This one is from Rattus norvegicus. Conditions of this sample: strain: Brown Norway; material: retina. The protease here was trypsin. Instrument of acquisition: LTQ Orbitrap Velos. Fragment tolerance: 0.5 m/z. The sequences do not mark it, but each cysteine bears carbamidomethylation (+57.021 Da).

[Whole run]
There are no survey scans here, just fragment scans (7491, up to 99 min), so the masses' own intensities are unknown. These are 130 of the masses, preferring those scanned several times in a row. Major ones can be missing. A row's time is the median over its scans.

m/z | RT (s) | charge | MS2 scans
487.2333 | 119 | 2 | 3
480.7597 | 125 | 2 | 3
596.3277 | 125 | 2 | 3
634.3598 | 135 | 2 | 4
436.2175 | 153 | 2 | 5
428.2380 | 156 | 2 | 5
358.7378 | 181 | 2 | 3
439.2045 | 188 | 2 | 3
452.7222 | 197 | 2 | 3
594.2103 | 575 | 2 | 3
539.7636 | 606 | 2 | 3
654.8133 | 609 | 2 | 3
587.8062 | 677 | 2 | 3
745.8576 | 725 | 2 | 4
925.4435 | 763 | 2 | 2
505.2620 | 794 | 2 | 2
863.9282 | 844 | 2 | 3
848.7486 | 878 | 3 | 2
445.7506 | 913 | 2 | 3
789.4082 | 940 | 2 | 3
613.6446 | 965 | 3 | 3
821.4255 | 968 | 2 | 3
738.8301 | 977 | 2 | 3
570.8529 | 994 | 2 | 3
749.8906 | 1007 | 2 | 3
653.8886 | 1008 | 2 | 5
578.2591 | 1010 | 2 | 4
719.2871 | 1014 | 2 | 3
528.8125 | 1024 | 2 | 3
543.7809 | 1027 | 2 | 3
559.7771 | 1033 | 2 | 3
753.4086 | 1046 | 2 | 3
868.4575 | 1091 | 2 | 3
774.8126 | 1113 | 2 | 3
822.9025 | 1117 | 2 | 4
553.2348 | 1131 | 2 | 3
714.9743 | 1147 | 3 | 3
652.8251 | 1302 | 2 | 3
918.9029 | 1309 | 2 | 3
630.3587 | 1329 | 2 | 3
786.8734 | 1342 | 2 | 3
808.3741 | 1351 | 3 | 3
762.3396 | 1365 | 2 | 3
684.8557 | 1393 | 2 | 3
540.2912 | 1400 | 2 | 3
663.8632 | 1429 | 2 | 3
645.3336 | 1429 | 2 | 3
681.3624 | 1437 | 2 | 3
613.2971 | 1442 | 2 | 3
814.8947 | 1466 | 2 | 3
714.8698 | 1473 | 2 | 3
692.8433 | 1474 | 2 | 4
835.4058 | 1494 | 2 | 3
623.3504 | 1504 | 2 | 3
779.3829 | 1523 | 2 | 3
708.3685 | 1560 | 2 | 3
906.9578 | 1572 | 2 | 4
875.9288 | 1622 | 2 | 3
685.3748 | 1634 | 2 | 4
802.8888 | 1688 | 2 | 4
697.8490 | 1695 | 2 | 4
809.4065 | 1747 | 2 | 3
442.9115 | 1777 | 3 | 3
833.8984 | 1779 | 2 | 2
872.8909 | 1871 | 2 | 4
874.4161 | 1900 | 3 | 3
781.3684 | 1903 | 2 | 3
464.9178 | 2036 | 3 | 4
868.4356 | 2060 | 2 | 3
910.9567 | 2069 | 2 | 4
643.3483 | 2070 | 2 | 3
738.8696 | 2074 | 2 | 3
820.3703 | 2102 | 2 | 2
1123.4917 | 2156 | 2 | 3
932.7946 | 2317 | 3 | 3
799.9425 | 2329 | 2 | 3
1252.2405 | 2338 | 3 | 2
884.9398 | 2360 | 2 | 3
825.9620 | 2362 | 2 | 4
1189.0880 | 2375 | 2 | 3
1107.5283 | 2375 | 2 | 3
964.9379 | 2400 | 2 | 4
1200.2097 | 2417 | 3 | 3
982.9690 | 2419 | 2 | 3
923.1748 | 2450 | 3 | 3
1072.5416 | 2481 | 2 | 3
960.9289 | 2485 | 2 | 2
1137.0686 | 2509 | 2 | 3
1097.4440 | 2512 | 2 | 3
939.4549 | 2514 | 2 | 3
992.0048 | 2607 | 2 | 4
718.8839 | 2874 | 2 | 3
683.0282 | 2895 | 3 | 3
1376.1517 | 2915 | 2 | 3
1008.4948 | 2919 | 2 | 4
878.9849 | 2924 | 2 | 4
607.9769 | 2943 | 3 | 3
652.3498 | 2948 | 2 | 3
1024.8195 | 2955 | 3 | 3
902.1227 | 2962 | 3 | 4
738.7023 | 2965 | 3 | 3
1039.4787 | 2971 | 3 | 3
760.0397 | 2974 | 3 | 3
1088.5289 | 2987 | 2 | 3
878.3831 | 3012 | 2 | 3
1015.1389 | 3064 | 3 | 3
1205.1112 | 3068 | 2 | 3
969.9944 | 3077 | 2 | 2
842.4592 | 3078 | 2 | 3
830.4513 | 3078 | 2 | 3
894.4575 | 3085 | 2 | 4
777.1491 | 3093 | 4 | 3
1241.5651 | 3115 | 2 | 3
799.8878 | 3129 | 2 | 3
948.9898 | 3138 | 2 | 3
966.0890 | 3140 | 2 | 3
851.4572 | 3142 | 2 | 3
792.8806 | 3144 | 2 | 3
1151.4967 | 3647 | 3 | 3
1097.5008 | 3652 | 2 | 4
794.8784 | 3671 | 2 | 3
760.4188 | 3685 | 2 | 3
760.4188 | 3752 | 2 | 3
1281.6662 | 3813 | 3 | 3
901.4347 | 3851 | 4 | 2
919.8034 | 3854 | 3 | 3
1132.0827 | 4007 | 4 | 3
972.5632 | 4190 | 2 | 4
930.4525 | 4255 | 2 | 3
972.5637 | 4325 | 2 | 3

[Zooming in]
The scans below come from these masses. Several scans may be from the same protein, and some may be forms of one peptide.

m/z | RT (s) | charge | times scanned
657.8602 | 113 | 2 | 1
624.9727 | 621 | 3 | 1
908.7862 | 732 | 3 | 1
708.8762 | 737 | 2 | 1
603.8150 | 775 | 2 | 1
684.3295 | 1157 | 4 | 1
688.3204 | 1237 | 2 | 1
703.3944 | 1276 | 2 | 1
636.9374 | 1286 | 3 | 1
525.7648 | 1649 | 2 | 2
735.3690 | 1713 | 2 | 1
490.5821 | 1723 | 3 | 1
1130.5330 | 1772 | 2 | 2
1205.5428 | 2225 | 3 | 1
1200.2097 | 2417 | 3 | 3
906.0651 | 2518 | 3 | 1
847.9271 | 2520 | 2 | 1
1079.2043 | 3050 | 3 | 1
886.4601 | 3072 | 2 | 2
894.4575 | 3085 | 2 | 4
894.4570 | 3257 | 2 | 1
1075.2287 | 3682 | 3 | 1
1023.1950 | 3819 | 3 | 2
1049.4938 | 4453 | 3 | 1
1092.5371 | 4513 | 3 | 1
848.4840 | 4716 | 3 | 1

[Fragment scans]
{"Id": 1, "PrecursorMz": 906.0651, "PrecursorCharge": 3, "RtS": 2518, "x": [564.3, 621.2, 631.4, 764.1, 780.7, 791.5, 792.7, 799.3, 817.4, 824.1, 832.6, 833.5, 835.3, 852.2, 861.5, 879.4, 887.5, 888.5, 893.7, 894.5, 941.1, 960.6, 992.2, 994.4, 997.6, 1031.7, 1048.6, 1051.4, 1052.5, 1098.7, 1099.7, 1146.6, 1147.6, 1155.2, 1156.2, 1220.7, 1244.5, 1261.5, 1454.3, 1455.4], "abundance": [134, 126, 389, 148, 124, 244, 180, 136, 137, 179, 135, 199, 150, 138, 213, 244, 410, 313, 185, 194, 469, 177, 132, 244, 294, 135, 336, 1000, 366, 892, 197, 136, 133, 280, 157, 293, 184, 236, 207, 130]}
Candidate: NCM[Oxidation]LTSLCCGKNPLGDDEASATASK, 90%
What each peak is:
mz,ion
1051.4,y11
941.1,y18²⁺
631.4,y13²⁺
1052.5,y11+i
997.6,y19²⁺
994.4,y10
879.4,y9
1261.5,y13
833.5,b14²⁺
764.1,y8
564.3,y6
780.7,y16²⁺

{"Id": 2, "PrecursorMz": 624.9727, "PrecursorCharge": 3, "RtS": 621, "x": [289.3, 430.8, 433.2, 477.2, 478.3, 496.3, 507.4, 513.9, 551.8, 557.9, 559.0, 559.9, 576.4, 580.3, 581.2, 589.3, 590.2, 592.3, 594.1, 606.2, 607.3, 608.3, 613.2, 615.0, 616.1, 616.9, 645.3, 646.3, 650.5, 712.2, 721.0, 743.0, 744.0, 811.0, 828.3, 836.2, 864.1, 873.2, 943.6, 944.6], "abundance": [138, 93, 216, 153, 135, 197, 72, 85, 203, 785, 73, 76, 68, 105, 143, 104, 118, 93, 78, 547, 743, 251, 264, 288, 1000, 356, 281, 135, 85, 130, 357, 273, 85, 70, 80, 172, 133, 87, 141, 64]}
Candidate: SDGEGKRPGESKPDSQAK, 90%
What each peak is:
mz,ion
557.9,y16³⁺
721.0,b14²⁺
615.0,b12²⁺
645.3,y6
743.0,y14²⁺
433.2,y4
836.2,y16²⁺
646.3,y6+i
864.1,b17²⁺
430.8,y8²⁺
650.5,y12²⁺
828.3,b16²⁺
507.4,b10²⁺
576.4,b17³⁺

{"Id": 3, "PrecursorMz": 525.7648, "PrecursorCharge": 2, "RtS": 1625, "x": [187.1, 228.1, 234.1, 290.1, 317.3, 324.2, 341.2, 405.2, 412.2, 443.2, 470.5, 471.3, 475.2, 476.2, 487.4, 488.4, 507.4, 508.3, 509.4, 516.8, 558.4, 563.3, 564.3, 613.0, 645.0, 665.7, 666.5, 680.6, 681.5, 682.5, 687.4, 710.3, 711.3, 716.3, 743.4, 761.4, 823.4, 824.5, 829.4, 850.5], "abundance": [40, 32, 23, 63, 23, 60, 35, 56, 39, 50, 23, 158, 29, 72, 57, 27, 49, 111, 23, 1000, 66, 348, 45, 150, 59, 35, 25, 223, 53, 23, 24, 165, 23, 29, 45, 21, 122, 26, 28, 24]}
Candidate: QVLFSADDR, 99%
What each peak is:
mz,ion
516.8,precursor-H2O²⁺
563.3,y5
710.3,y6
471.3,b4-NH3
823.4,y7
476.2,y4
558.4,b5-NH3
290.1,y2
324.2,b3-NH3
405.2,y3
743.4,b7-H2O
564.3,y5+i
412.2,y7²⁺
341.2,b3
228.1,b2
824.5,y7+i
711.3,y6+i
761.4,b7

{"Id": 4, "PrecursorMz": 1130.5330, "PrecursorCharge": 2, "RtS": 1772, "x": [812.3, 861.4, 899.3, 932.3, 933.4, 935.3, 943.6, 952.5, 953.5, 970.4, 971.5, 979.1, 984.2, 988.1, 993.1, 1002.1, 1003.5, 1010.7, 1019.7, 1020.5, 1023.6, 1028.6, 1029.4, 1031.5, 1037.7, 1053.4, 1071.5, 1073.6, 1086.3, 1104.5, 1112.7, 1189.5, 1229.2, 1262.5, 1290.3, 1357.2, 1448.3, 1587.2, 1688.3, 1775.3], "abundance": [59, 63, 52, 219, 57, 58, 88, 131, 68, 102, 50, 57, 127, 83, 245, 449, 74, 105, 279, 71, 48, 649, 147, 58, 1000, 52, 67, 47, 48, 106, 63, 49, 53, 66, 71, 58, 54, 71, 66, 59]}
Candidate: NPLGDDEASATASKTETSQVAPA, 99%
What each peak is:
mz,ion
1037.7,b21²⁺
1028.6,b21-H2O²⁺
1002.1,b20²⁺
993.1,b20-H2O²⁺
952.5,b19²⁺ or b10-H2O
970.4,b10
943.6,b19-H2O²⁺
1071.5,b11
812.3,b8
1031.5,y10
1053.4,b11-H2O
899.3,b9
971.5,b10+i
1189.5,y12
1073.6,y22²⁺

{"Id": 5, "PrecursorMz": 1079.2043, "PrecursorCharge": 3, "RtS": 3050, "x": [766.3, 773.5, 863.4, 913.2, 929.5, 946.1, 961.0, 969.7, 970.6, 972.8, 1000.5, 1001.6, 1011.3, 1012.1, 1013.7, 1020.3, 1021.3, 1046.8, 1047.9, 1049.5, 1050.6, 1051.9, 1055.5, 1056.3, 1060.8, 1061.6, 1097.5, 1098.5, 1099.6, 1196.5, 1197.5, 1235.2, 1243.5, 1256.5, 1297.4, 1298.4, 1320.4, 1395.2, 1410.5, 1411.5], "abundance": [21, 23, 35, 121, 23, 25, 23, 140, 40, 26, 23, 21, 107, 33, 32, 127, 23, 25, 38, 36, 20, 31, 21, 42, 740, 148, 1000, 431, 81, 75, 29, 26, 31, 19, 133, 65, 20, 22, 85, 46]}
Candidate: MKEIAEAYLGHPVTN[Deamidated]AVITVPAYFNDSQR, 30% or MKEIAEAYLGHPVTNAVITVPAYFNDSQR isolated at M+1, 20% or MKEIAEAYLGHPVTNAVITVPAYFN[Deamidated]DSQR, 10% or MKEIAEAYLGHPVTNAVITVPAYFNDSQ[Deamidated]R, 5% or other, 35%
What each peak is for the leading candidate:
mz,ion
1097.5,y9
1060.8,b20-H2O²⁺
1098.5,y9+i
969.7,b18²⁺
1297.4,y11
1020.3,b19²⁺
913.2,b17²⁺
1410.5,y12
1196.5,y10
1298.4,y11+i
1411.5,y12+i
1049.5,b9
1243.5,b11
1197.5,y10+i
929.5,y7
773.5,b7
1000.5,y8
766.3,y6
1050.6,b9+i

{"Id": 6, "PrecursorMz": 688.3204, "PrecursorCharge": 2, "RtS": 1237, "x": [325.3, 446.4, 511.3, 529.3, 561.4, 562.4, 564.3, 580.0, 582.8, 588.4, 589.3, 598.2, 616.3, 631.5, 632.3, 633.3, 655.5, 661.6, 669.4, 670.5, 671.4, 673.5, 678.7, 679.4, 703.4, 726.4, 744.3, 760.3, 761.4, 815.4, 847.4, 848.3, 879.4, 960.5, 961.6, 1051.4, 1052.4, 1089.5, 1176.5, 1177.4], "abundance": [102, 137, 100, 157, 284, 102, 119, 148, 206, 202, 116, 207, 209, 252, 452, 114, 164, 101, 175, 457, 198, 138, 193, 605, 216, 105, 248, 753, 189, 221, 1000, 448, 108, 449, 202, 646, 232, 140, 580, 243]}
Relative to scan 1, the neutral mass is about 1340.55 Da lighter. The peaks in common include scan 1's y6, y9, y11 and y13²⁺.
Candidate: NPLGDDEASATASK, 90% or AQSELSGAADEAAR, 5%
Another sequence also explains some of the peaks.
What each peak is for the leading candidate:
mz,ion
1051.4,y11
679.4,precursor-H2O²⁺
631.5,y13²⁺
1052.4,y11+i
582.8,y12²⁺
564.3,y6
879.4,y9
325.3,b3

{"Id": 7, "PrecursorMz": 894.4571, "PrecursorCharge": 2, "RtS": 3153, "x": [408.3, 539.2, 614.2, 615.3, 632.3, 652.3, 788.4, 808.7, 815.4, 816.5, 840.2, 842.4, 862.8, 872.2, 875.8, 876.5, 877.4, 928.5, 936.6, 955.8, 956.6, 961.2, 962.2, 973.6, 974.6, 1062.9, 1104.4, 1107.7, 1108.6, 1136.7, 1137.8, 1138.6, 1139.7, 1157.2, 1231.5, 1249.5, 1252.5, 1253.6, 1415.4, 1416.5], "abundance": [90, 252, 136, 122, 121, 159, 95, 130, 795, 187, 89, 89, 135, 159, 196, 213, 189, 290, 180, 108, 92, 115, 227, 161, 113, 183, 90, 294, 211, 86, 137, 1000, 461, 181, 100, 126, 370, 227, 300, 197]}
Candidate: TASIYNPIIYIMM[Oxidation]NK, 85% or TASIYNPIIYIM[Oxidation]MNK, 10%
Same sequence; the site is what is uncertain.
What each peak is for the leading candidate:
mz,ion
1138.6,y9
815.4,y6
1139.7,y9+i
1252.5,y10
928.5,y7
539.2,y4
1253.6,y10+i
816.5,y6+i
973.6,b9
652.3,y5
808.7,y13²⁺
632.3,b6-H2O
974.6,b9+i
408.3,y3
842.4,b8-H2O
1136.7,b10

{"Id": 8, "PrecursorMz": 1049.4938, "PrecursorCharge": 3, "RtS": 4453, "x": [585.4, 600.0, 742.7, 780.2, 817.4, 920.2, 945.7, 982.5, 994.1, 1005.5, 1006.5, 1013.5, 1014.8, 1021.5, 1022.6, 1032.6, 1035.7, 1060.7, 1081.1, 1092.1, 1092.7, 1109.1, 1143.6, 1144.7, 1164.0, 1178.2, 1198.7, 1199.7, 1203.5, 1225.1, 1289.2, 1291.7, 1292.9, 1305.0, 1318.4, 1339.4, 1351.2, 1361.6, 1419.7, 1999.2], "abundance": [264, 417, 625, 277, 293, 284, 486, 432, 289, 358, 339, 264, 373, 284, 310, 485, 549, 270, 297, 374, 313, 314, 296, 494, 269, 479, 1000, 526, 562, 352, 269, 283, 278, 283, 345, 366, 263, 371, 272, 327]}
Candidate: VMPYGMDAFMLGIGMLGYPGFQATTYASR isolated at M+1, 55% or other, 45%
What each peak is:
mz,ion
1198.7,y11
742.7,b14²⁺
1199.7,y11+i
945.7,y18²⁺
600.0,y11²⁺
1361.6,y12
1143.6,b10

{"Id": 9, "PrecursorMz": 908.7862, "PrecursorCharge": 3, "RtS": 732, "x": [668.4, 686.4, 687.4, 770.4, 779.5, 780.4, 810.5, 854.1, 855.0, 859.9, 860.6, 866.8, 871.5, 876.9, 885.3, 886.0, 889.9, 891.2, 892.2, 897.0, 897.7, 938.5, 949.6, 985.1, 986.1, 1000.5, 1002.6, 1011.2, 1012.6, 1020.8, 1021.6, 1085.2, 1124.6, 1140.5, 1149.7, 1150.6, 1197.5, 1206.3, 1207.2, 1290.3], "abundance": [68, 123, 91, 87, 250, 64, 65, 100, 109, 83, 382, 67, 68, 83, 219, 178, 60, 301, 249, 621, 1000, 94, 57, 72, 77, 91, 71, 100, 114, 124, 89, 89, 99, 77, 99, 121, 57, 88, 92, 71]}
Candidate: QGKLEEAAKPDEQGQDEGKPEKQGK, 99%
What each peak is:
mz,ion
779.5,y14²⁺
885.3,y16²⁺
1020.8,y19²⁺
686.4,y6
1150.6,b11-NH3
1011.2,b19-H2O²⁺
1149.7,y21²⁺ or b11-H2O
938.5,b9-NH3
1000.5,y9
1085.2,y20²⁺
1206.3,y22²⁺
770.4,y14-H2O²⁺
1140.5,y21-H2O²⁺
985.1,y18²⁺
871.5,y8
810.5,b8-NH3
949.6,y17²⁺

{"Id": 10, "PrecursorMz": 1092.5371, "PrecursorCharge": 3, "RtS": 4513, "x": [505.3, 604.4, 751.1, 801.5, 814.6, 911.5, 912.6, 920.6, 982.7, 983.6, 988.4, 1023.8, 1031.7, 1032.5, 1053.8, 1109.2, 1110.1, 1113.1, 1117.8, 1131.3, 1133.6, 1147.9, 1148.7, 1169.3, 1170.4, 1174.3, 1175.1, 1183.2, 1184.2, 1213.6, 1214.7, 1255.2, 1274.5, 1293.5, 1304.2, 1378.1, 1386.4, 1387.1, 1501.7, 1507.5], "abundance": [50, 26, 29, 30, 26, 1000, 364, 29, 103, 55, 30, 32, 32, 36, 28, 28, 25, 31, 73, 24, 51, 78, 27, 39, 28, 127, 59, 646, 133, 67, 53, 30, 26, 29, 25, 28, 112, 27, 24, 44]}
Candidate: FGENHAIMGVAFTWVM[Oxidation]ALACAAPPLVGWSR, 80% or FGENHAIM[Oxidation]GVAFTWVMALACAAPPLVGWSR, 10%
Same sequence; the site is what is uncertain.
What each peak is for the leading candidate:
mz,ion
911.5,y8
1183.2,b22²⁺
912.6,y8+i
1174.3,b22-H2O²⁺
1386.4,b26²⁺
982.7,y9
1213.6,y11
983.6,y9+i
1214.7,y11+i
505.3,y4
1053.8,y10
814.6,y7
604.4,y5
1274.5,b12

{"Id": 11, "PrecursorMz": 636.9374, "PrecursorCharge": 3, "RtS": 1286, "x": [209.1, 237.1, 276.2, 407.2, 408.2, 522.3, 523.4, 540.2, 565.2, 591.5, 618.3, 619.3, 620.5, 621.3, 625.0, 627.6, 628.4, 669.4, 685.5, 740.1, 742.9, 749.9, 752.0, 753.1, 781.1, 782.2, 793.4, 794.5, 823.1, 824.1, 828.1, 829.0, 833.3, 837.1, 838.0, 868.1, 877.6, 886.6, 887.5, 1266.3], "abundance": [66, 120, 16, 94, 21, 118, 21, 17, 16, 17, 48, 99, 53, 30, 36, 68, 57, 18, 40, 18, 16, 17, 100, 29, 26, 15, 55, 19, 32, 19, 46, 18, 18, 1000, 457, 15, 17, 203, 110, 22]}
Candidate: HVSSEEAMRECADMTR, 99%
What each peak is:
mz,ion
837.1,y14²⁺
886.6,y15²⁺
237.1,b2
522.3,y4
752.0,b13²⁺
407.2,y3
209.1,a2
793.4,y13²⁺
408.2,y3+i
523.4,y4+i
540.2,b5

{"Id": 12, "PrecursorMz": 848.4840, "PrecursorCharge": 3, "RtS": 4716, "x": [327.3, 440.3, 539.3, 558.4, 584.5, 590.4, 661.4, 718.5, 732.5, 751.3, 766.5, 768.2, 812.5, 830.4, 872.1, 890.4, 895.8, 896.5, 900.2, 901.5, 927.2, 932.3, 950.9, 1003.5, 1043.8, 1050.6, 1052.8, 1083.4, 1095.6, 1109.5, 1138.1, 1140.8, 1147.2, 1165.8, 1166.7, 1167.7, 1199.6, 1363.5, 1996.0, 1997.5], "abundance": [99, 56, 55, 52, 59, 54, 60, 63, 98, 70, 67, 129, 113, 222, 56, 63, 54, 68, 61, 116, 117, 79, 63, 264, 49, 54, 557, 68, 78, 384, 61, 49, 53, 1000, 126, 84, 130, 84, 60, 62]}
Candidate: NVLIVEDIIDTGKTMQTLLSLVK, 90%
What each peak is:
mz,ion
1165.8,y21²⁺
1052.8,y19²⁺
1109.5,y20²⁺
1003.5,y18²⁺
1199.6,b22²⁺
768.2,y14²⁺
901.5,y8
327.3,b3
896.5,b8
766.5,b7-NH3
440.3,b4
872.1,y16-H2O²⁺
539.3,b5
1043.8,y19-H2O²⁺
1140.8,b21-H2O²⁺

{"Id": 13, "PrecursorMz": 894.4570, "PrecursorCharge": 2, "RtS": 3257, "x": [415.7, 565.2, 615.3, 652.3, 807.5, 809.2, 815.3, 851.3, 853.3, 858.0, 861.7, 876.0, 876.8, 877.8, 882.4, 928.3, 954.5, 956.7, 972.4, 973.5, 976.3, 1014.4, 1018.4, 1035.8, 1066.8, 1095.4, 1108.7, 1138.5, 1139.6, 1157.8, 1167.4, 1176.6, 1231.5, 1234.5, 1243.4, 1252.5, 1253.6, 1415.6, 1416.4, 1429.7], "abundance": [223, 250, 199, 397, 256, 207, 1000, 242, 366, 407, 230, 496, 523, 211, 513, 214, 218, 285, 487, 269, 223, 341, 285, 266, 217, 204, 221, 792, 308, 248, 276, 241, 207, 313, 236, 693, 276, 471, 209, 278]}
Same precursor as scan 7, but 2 min later. A modification may sit on another residue here, which would move the fragments between the two sites. Shared peaks include scan 7's y5, y6, y7, y9 and y10.
Candidate: TASIYNPIIYIM[Oxidation]MNK, 50% or TASIYNPIIYIMM[Oxidation]NK, 40%
Same sequence; the site is what is uncertain.
What each peak is for the leading candidate:
mz,ion
815.3,y6
1138.5,y9
1252.5,y10
1415.6,y11
652.3,y5
1139.6,y9+i
1253.6,y10+i
928.3,y7
1416.4,y11+i

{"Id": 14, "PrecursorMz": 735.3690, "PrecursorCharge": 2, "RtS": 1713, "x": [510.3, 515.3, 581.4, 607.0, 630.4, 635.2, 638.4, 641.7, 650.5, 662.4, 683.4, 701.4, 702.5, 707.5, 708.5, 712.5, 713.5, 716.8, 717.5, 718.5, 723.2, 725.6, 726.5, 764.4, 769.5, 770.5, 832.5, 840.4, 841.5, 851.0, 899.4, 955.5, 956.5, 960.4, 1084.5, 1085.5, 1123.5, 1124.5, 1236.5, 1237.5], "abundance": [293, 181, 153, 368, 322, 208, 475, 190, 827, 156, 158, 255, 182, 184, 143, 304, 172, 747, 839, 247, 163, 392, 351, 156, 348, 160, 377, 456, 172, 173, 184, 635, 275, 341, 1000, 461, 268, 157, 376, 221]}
Candidate: GLSKEDAMGAYISK, 99%
What each peak is:
mz,ion
1084.5,y10
650.5,y12²⁺
955.5,y9
638.4,y6
1085.5,y10+i
840.4,y8
832.5,b8
607.0,y11²⁺
769.5,y7
960.4,b10
630.4,b6
510.3,y4
956.5,y9+i
1123.5,b11
701.4,b7
515.3,b5
841.5,y8+i
770.5,y7+i
683.4,b7-H2O
1124.5,b11+i
662.4,b13²⁺
581.4,y5

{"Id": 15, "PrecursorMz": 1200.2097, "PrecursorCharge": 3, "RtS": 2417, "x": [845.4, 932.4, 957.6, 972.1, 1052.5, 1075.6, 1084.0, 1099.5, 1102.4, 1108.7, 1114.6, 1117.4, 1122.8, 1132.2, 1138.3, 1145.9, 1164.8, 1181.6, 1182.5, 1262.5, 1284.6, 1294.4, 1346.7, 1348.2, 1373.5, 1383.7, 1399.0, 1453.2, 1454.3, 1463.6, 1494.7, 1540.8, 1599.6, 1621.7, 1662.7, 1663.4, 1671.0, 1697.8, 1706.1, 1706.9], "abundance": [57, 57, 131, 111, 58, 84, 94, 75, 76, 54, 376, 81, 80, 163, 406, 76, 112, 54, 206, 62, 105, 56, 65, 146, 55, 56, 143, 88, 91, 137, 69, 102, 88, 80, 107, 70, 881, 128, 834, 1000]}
Candidate: NCMLTTLCCGKNPLGDDEASATASKTETSQVAPA, 90%
What each peak is:
mz,ion
1706.9,b32²⁺
1671.0,b31²⁺
1138.3,b32³⁺
1114.6,b31³⁺
1399.0,b26²⁺
1463.6,b27²⁺
1697.8,b32-H2O²⁺
1284.6,b24²⁺
1540.8,y30²⁺
1621.7,b30²⁺
1145.9,b21-H2O²⁺

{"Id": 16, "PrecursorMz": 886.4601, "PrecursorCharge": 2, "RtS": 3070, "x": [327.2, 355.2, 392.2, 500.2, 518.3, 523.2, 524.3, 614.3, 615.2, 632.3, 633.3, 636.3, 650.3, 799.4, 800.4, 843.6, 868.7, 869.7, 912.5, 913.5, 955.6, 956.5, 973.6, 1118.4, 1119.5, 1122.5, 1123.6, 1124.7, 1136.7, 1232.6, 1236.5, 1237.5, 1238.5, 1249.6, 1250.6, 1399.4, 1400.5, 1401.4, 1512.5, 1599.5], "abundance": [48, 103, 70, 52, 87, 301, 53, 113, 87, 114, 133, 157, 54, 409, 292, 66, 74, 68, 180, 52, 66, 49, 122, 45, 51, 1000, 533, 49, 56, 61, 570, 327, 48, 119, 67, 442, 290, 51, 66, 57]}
Compared with scan 7, the neutral mass is about 15.99 Da lighter. The peaks in common include scan 7's b9 and b10. Shifted by that mass: scan 7's y3 to 392.2, y4 to 523.2, y5 to 636.3, y6 to 799.4, y7 to 912.5.
Candidate: TASIYNPIIYIMMNK, 99%
What each peak is:
mz,ion
1122.5,y9
1236.5,y10
1123.6,y9+i
1399.4,y11
799.4,y6
1237.5,y10+i
523.2,y4
1400.5,y11+i
912.5,y7
636.3,y5
633.3,b6-NH3
973.6,b9
1249.6,b11
632.3,b6-H2O
355.2,b4-H2O
518.3,b5-H2O
392.2,y3
1250.6,b11+i
843.6,b8-NH3
955.6,b9-H2O
1232.6,b11-NH3
1136.7,b10
650.3,b6
524.3,y4+i
913.5,y7+i
1119.5,b10-NH3
1118.4,b10-H2O

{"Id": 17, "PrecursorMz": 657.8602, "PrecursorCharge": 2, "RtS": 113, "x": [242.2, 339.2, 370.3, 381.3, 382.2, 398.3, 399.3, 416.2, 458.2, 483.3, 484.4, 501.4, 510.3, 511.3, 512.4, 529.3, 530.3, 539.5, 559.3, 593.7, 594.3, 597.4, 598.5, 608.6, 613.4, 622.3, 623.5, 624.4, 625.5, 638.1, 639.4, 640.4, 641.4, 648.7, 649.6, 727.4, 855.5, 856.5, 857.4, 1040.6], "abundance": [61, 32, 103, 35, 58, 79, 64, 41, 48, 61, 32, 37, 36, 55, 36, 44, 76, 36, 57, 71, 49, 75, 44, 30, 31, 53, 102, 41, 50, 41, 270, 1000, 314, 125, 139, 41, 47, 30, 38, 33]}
Candidate: SVRDTPAKNAQK, 90%
What each peak is:
mz,ion
639.4,b6-NH3
648.7,precursor-H2O²⁺
559.3,b5
458.2,b4
855.5,b8
727.4,b7
857.4,y8
1040.6,b10
856.5,b8+i

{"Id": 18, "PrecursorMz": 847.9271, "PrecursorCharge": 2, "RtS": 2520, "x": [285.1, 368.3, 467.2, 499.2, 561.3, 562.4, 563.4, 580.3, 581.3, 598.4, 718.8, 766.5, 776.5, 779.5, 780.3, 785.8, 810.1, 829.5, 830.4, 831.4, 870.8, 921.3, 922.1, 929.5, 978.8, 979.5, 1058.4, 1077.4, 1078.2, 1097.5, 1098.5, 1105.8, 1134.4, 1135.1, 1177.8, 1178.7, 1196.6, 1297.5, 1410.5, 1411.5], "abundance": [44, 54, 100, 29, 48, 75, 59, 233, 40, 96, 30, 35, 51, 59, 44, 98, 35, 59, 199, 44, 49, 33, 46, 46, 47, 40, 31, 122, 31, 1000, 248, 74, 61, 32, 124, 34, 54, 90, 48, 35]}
Candidate: NAVITVPAYFNDSQR, 90%
What each peak is:
mz,ion
1097.5,y9
1098.5,y9+i
580.3,b6-H2O
598.4,b6
1297.5,y11
1196.6,y10
1410.5,y12
1411.5,y12+i
499.2,b5

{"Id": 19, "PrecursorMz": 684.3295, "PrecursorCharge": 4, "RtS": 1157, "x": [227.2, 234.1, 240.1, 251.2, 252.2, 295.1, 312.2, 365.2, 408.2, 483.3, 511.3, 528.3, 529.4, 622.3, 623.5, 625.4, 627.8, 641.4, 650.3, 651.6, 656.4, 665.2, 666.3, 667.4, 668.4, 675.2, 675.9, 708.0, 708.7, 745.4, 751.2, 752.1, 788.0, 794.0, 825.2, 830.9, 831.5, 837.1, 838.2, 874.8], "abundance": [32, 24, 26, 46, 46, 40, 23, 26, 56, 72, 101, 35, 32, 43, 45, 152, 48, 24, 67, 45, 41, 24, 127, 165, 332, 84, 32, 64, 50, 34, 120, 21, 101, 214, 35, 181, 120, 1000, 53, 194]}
Candidate: VRPLSREITM[Oxidation]SQAYQNMCAGMFK, 75% or VRPLSREITMSQAYQNMCAGM[Oxidation]FK, 5% or VRPLSREITMSQAYQNM[Oxidation]CAGMFK, 5%
Same sequence; the site is what is uncertain.
What each peak is for the leading candidate:
mz,ion
751.2,y19-H2O³⁺
708.0,b12²⁺
408.2,y3-NH3
825.2,b14²⁺

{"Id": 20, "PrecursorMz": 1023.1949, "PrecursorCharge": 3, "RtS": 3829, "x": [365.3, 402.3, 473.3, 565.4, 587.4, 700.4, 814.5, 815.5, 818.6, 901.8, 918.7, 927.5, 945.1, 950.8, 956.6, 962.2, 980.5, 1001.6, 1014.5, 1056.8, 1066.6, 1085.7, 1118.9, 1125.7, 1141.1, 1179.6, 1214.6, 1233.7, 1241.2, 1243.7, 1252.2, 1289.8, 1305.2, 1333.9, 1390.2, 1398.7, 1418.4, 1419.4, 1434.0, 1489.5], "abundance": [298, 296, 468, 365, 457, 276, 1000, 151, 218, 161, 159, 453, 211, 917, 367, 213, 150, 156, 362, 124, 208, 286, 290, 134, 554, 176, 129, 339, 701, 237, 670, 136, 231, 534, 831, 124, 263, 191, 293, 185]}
Candidate: TVPPAVPGVTFLSGGQSEEEASLNLNAINR, 99%
What each peak is:
mz,ion
814.5,y7
1390.2,b28²⁺
1241.2,b25²⁺
1252.2,y24²⁺
1333.9,b27²⁺
473.3,y4
587.4,y5
927.5,y8
565.4,b6
1014.5,y9
402.3,y3
1118.9,b23-H2O²⁺
1085.7,y10
700.4,y6
818.6,b9
945.1,y18²⁺
1066.6,b11
1179.6,b12
901.8,y17²⁺
918.7,b19-H2O²⁺
1001.6,y19²⁺
815.5,y7+i
1125.7,y21²⁺
1214.6,y11

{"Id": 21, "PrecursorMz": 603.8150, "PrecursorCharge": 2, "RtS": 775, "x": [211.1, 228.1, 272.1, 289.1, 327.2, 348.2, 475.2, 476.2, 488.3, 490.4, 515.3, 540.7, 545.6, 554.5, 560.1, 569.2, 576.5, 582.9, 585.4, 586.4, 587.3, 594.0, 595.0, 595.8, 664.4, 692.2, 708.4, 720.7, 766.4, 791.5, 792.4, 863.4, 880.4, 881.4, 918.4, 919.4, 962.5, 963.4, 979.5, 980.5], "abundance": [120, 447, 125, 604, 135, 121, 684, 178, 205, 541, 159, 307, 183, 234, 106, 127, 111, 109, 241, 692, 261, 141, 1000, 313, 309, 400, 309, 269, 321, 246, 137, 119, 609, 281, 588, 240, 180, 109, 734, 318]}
Candidate: VQVNYKGENR, 99%
What each peak is:
mz,ion
595.0,precursor-H2O²⁺
979.5,y8
475.2,y4
880.4,y7
289.1,y2
918.4,b8
490.4,y8²⁺
228.1,b2
766.4,y6
980.5,y8+i
881.4,y7+i
919.4,b8+i
554.5,y9²⁺
962.5,y8-NH3
476.2,y4+i
327.2,b3
272.1,y2-NH3
211.1,b2-NH3
863.4,y7-NH3
963.4,y8-NH3+i

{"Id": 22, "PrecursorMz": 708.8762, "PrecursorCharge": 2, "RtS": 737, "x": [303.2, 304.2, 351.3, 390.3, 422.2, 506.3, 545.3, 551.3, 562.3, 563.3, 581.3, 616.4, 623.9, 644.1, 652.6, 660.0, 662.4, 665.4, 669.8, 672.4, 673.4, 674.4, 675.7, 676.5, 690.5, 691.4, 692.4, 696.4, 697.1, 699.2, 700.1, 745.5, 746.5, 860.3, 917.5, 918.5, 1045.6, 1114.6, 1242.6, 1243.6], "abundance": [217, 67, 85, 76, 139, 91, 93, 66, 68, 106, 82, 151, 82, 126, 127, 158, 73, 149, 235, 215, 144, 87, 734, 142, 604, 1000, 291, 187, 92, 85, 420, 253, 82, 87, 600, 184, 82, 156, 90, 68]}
Candidate: IGNSKGDEALEKR, 99%
What each peak is:
mz,ion
917.5,y8
700.1,precursor-H2O²⁺
745.5,y6
303.2,y2
672.4,b7
918.5,y8+i
1114.6,b11
616.4,y5
652.6,y12²⁺
545.3,y4
1242.6,b12
1045.6,y9
623.9,y11²⁺
746.5,y6+i
1243.6,b12+i

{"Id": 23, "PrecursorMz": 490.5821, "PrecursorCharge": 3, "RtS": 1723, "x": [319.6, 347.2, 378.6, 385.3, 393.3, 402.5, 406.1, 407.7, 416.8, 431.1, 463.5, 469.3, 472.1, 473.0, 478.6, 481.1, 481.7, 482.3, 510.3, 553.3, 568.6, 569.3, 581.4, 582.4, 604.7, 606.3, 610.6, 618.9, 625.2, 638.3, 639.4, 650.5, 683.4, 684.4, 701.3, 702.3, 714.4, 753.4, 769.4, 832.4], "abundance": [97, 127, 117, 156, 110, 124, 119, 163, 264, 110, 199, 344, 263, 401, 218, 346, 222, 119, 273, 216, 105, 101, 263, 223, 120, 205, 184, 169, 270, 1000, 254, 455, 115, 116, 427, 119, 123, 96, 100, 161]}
Same neutral mass as scan 14, in a different charge state and at about the same time. The peaks in common include that scan's b7, b8, y4, y5, y6, y7 and y12²⁺.
Candidate: GLSKEDAMGAYISK, 99%
What each peak is:
mz,ion
638.3,y6
650.5,y12²⁺
701.3,b7
481.1,b10²⁺
469.3,y9-H2O²⁺
510.3,y4
416.8,b8²⁺
581.4,y5
639.4,y6+i
478.6,y9²⁺
618.9,b12²⁺
832.4,b8
385.3,y7²⁺
347.2,y3
702.3,b7+i
769.4,y7
319.6,y6²⁺

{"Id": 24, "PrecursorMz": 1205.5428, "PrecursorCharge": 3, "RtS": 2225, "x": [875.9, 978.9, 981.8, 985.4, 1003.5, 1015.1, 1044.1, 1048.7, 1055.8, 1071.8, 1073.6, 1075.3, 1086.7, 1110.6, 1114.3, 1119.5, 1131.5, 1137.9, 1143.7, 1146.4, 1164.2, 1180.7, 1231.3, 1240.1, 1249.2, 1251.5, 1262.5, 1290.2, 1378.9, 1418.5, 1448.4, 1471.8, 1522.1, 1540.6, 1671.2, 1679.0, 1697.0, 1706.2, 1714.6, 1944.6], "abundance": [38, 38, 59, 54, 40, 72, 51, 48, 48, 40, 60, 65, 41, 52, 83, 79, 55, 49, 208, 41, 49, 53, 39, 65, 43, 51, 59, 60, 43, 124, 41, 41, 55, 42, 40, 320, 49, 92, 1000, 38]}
Compared with scan 15, this peptide measures about 16.00 Da heavier. The peaks in common include scan 15's y30²⁺. Shifted by that mass, divided by the ion's charge: scan 15's b27²⁺ to 1471.8, b31²⁺ to 1679.0, b32²⁺ to 1714.6, b32³⁺ to 1143.7.
Candidate: NCM[Oxidation]LTTLCCGKNPLGDDEASATASKTETSQVAPA, 90%
What each peak is:
mz,ion
1714.6,b32²⁺
1679.0,b31²⁺
1143.7,b32³⁺
1706.2,b32-H2O²⁺ or b32-NH3²⁺
1240.1,b23-H2O²⁺
1073.6,y22²⁺
1522.1,b28²⁺
1048.7,b18²⁺
1249.2,b23²⁺
1540.6,y30²⁺
1471.8,b27²⁺

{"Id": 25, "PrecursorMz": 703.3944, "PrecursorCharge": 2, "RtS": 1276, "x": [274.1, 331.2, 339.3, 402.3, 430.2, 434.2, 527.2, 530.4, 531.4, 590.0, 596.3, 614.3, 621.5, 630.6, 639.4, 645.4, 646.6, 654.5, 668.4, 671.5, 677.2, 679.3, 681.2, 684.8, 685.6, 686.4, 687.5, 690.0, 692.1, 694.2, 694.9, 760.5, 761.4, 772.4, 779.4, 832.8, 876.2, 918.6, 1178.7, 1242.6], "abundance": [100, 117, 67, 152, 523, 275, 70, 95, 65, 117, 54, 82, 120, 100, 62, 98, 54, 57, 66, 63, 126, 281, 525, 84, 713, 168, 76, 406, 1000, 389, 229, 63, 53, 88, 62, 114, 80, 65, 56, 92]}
Compared with scan 3, the neutral mass is about 355.26 Da heavier. Moved by the same mass, divided by the ion's charge: scan 3's y2 to 645.4 (y5 here), y3 to 760.5 (y6 here), y5 to 918.6 (y8 here), y7 to 1178.7 (y10 here), y7²⁺ to 590.0 (y10²⁺ here).
Candidate: QVLFSADDRVKK, 99%
What each peak is:
mz,ion
694.2,precursor-H2O²⁺
590.0,y10²⁺
630.6,b11²⁺ or y11-H2O²⁺
645.4,y5
530.4,y4
1242.6,b11-NH3
876.2,b8
918.6,y8
760.5,y6
639.4,y11²⁺
1178.7,y10
646.6,y5+i

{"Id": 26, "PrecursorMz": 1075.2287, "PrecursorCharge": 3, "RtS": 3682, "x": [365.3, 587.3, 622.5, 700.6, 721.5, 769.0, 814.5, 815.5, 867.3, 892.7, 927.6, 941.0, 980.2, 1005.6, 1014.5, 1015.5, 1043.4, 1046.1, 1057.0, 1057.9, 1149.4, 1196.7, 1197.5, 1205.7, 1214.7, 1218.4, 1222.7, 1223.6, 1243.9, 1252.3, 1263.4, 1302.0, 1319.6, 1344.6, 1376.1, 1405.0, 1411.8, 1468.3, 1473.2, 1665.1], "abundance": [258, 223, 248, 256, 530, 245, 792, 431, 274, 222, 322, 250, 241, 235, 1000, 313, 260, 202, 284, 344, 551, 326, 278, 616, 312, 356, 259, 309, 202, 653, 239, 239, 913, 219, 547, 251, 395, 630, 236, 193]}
Against scan 20, this peptide measures about 156.10 Da heavier. Recurring here: scan 20's y5, y6, y7, y8, y9, y11 and y24²⁺. Moved by the same mass, divided by the ion's charge: that scan's b6 to 721.5 (b7 here), b11 to 1222.7 (b12 here), b25²⁺ to 1319.6 (b26²⁺ here), b27²⁺ to 1411.8 (b28²⁺ here), b28²⁺ to 1468.3 (b29²⁺ here).
Candidate: RTVPPAVPGVTFLSGGQSEEEASLNLNAINR, 99%
What each peak is:
mz,ion
1014.5,y9
1319.6,b26²⁺
814.5,y7
1252.3,y24²⁺
1468.3,b29²⁺
1205.7,b24²⁺
1149.4,b23²⁺
1376.1,b27²⁺
721.5,b7
815.5,y7+i
1411.8,b28²⁺
1196.7,b24-H2O²⁺ or y11-H2O
927.6,y8
1015.5,y9+i
1214.7,y11
1222.7,b12
700.6,y6
941.0,b19²⁺
622.5,b6
769.0,b16²⁺
1302.0,y25²⁺
1005.6,b20²⁺
587.3,y5
892.7,y17-H2O²⁺
1665.1,b17

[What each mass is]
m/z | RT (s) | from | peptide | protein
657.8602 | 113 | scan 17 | SVRDTPAKNAQK | Npm1
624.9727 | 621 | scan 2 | SDGEGKRPGESKPDSQAK | a variant or close relative of Tceal6
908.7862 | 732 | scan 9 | QGKLEEAAKPDEQGQDEGKPEKQGK | Tceal6
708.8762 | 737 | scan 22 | IGNSKGDEALEKR | Psat1
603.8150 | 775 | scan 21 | VQVNYKGENR | Hspa1b
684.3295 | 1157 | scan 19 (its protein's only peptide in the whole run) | VRPLSREITM[Oxidation]SQAYQNMCAGMFK (site uncertain) | Naa35 (rests on one peptide)
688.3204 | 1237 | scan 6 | NPLGDDEASATASK | Rho
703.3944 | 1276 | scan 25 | QVLFSADDRVKK | Aldoc
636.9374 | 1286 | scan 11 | HVSSEEAMRECADMTR | Tceal6
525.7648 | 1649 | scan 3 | QVLFSADDR | Aldoc
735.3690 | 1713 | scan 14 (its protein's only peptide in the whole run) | GLSKEDAMGAYISK | Acbd7 (rests on one peptide)
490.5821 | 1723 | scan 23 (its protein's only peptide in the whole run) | GLSKEDAMGAYISK | Acbd7 (rests on one peptide)
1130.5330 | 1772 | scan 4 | NPLGDDEASATASKTETSQVAPA | Rho
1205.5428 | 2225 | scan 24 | NCM[Oxidation]LTTLCCGKNPLGDDEASATASKTETSQVAPA | a variant or close relative of Rho
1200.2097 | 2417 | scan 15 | NCMLTTLCCGKNPLGDDEASATASKTETSQVAPA | a variant or close relative of Rho
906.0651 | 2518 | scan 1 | NCM[Oxidation]LTSLCCGKNPLGDDEASATASK | Rho
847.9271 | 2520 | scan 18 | NAVITVPAYFNDSQR | Hspa1b (or a close relative)
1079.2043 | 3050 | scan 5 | MKEIAEAYLGHPVTN[Deamidated]AVITVPAYFNDSQR (only a guess) | Hspa1b, if the peptide is right
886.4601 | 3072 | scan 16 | TASIYNPIIYIMMNK | Rho
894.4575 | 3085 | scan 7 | TASIYNPIIYIMM[Oxidation]NK (site uncertain) | Rho
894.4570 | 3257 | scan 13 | TASIYNPIIYIM[Oxidation]MNK (site uncertain) | Rho
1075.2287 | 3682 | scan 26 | RTVPPAVPGVTFLSGGQSEEEASLNLNAINR | Aldoc
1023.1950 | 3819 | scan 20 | TVPPAVPGVTFLSGGQSEEEASLNLNAINR | Aldoc
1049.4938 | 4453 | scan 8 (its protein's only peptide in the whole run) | VMPYGMDAFMLGIGMLGYPGFQATTYASR isolated at M+1 (uncertain) | Msi1, if the peptide is right (rests on one peptide)
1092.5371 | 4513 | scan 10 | FGENHAIMGVAFTWVM[Oxidation]ALACAAPPLVGWSR (site uncertain) | Rho
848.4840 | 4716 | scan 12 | NVLIVEDIIDTGKTMQTLLSLVK | Hprt1

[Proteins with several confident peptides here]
- Scans 1, 4, 6, 7, 10, 13, 15, 16 and 24: 6 peptides of Rhodopsin (Rho, P51489) or of its close relatives.
- Scans 2, 9 and 11: 3 peptides of Transcription elongation factor A like 3 (Tceal6, M0RBL8) or of its close relatives.
- Scans 3, 20, 25 and 26: 4 peptides of Fructose-bisphosphate aldolase C (Aldoc, P09117). These scans cover residues 61-72 and 259-289 of its 363 residues.
- Scans 18 and 21: 2 peptides of Heat shock 70 kDa protein 1B (Hspa1b, P0DMW1). These scans cover residues 103-112 and 141-155 of its 641 residues. 1 of the peptides could also come from a close relative. Scan 5 may belong here too.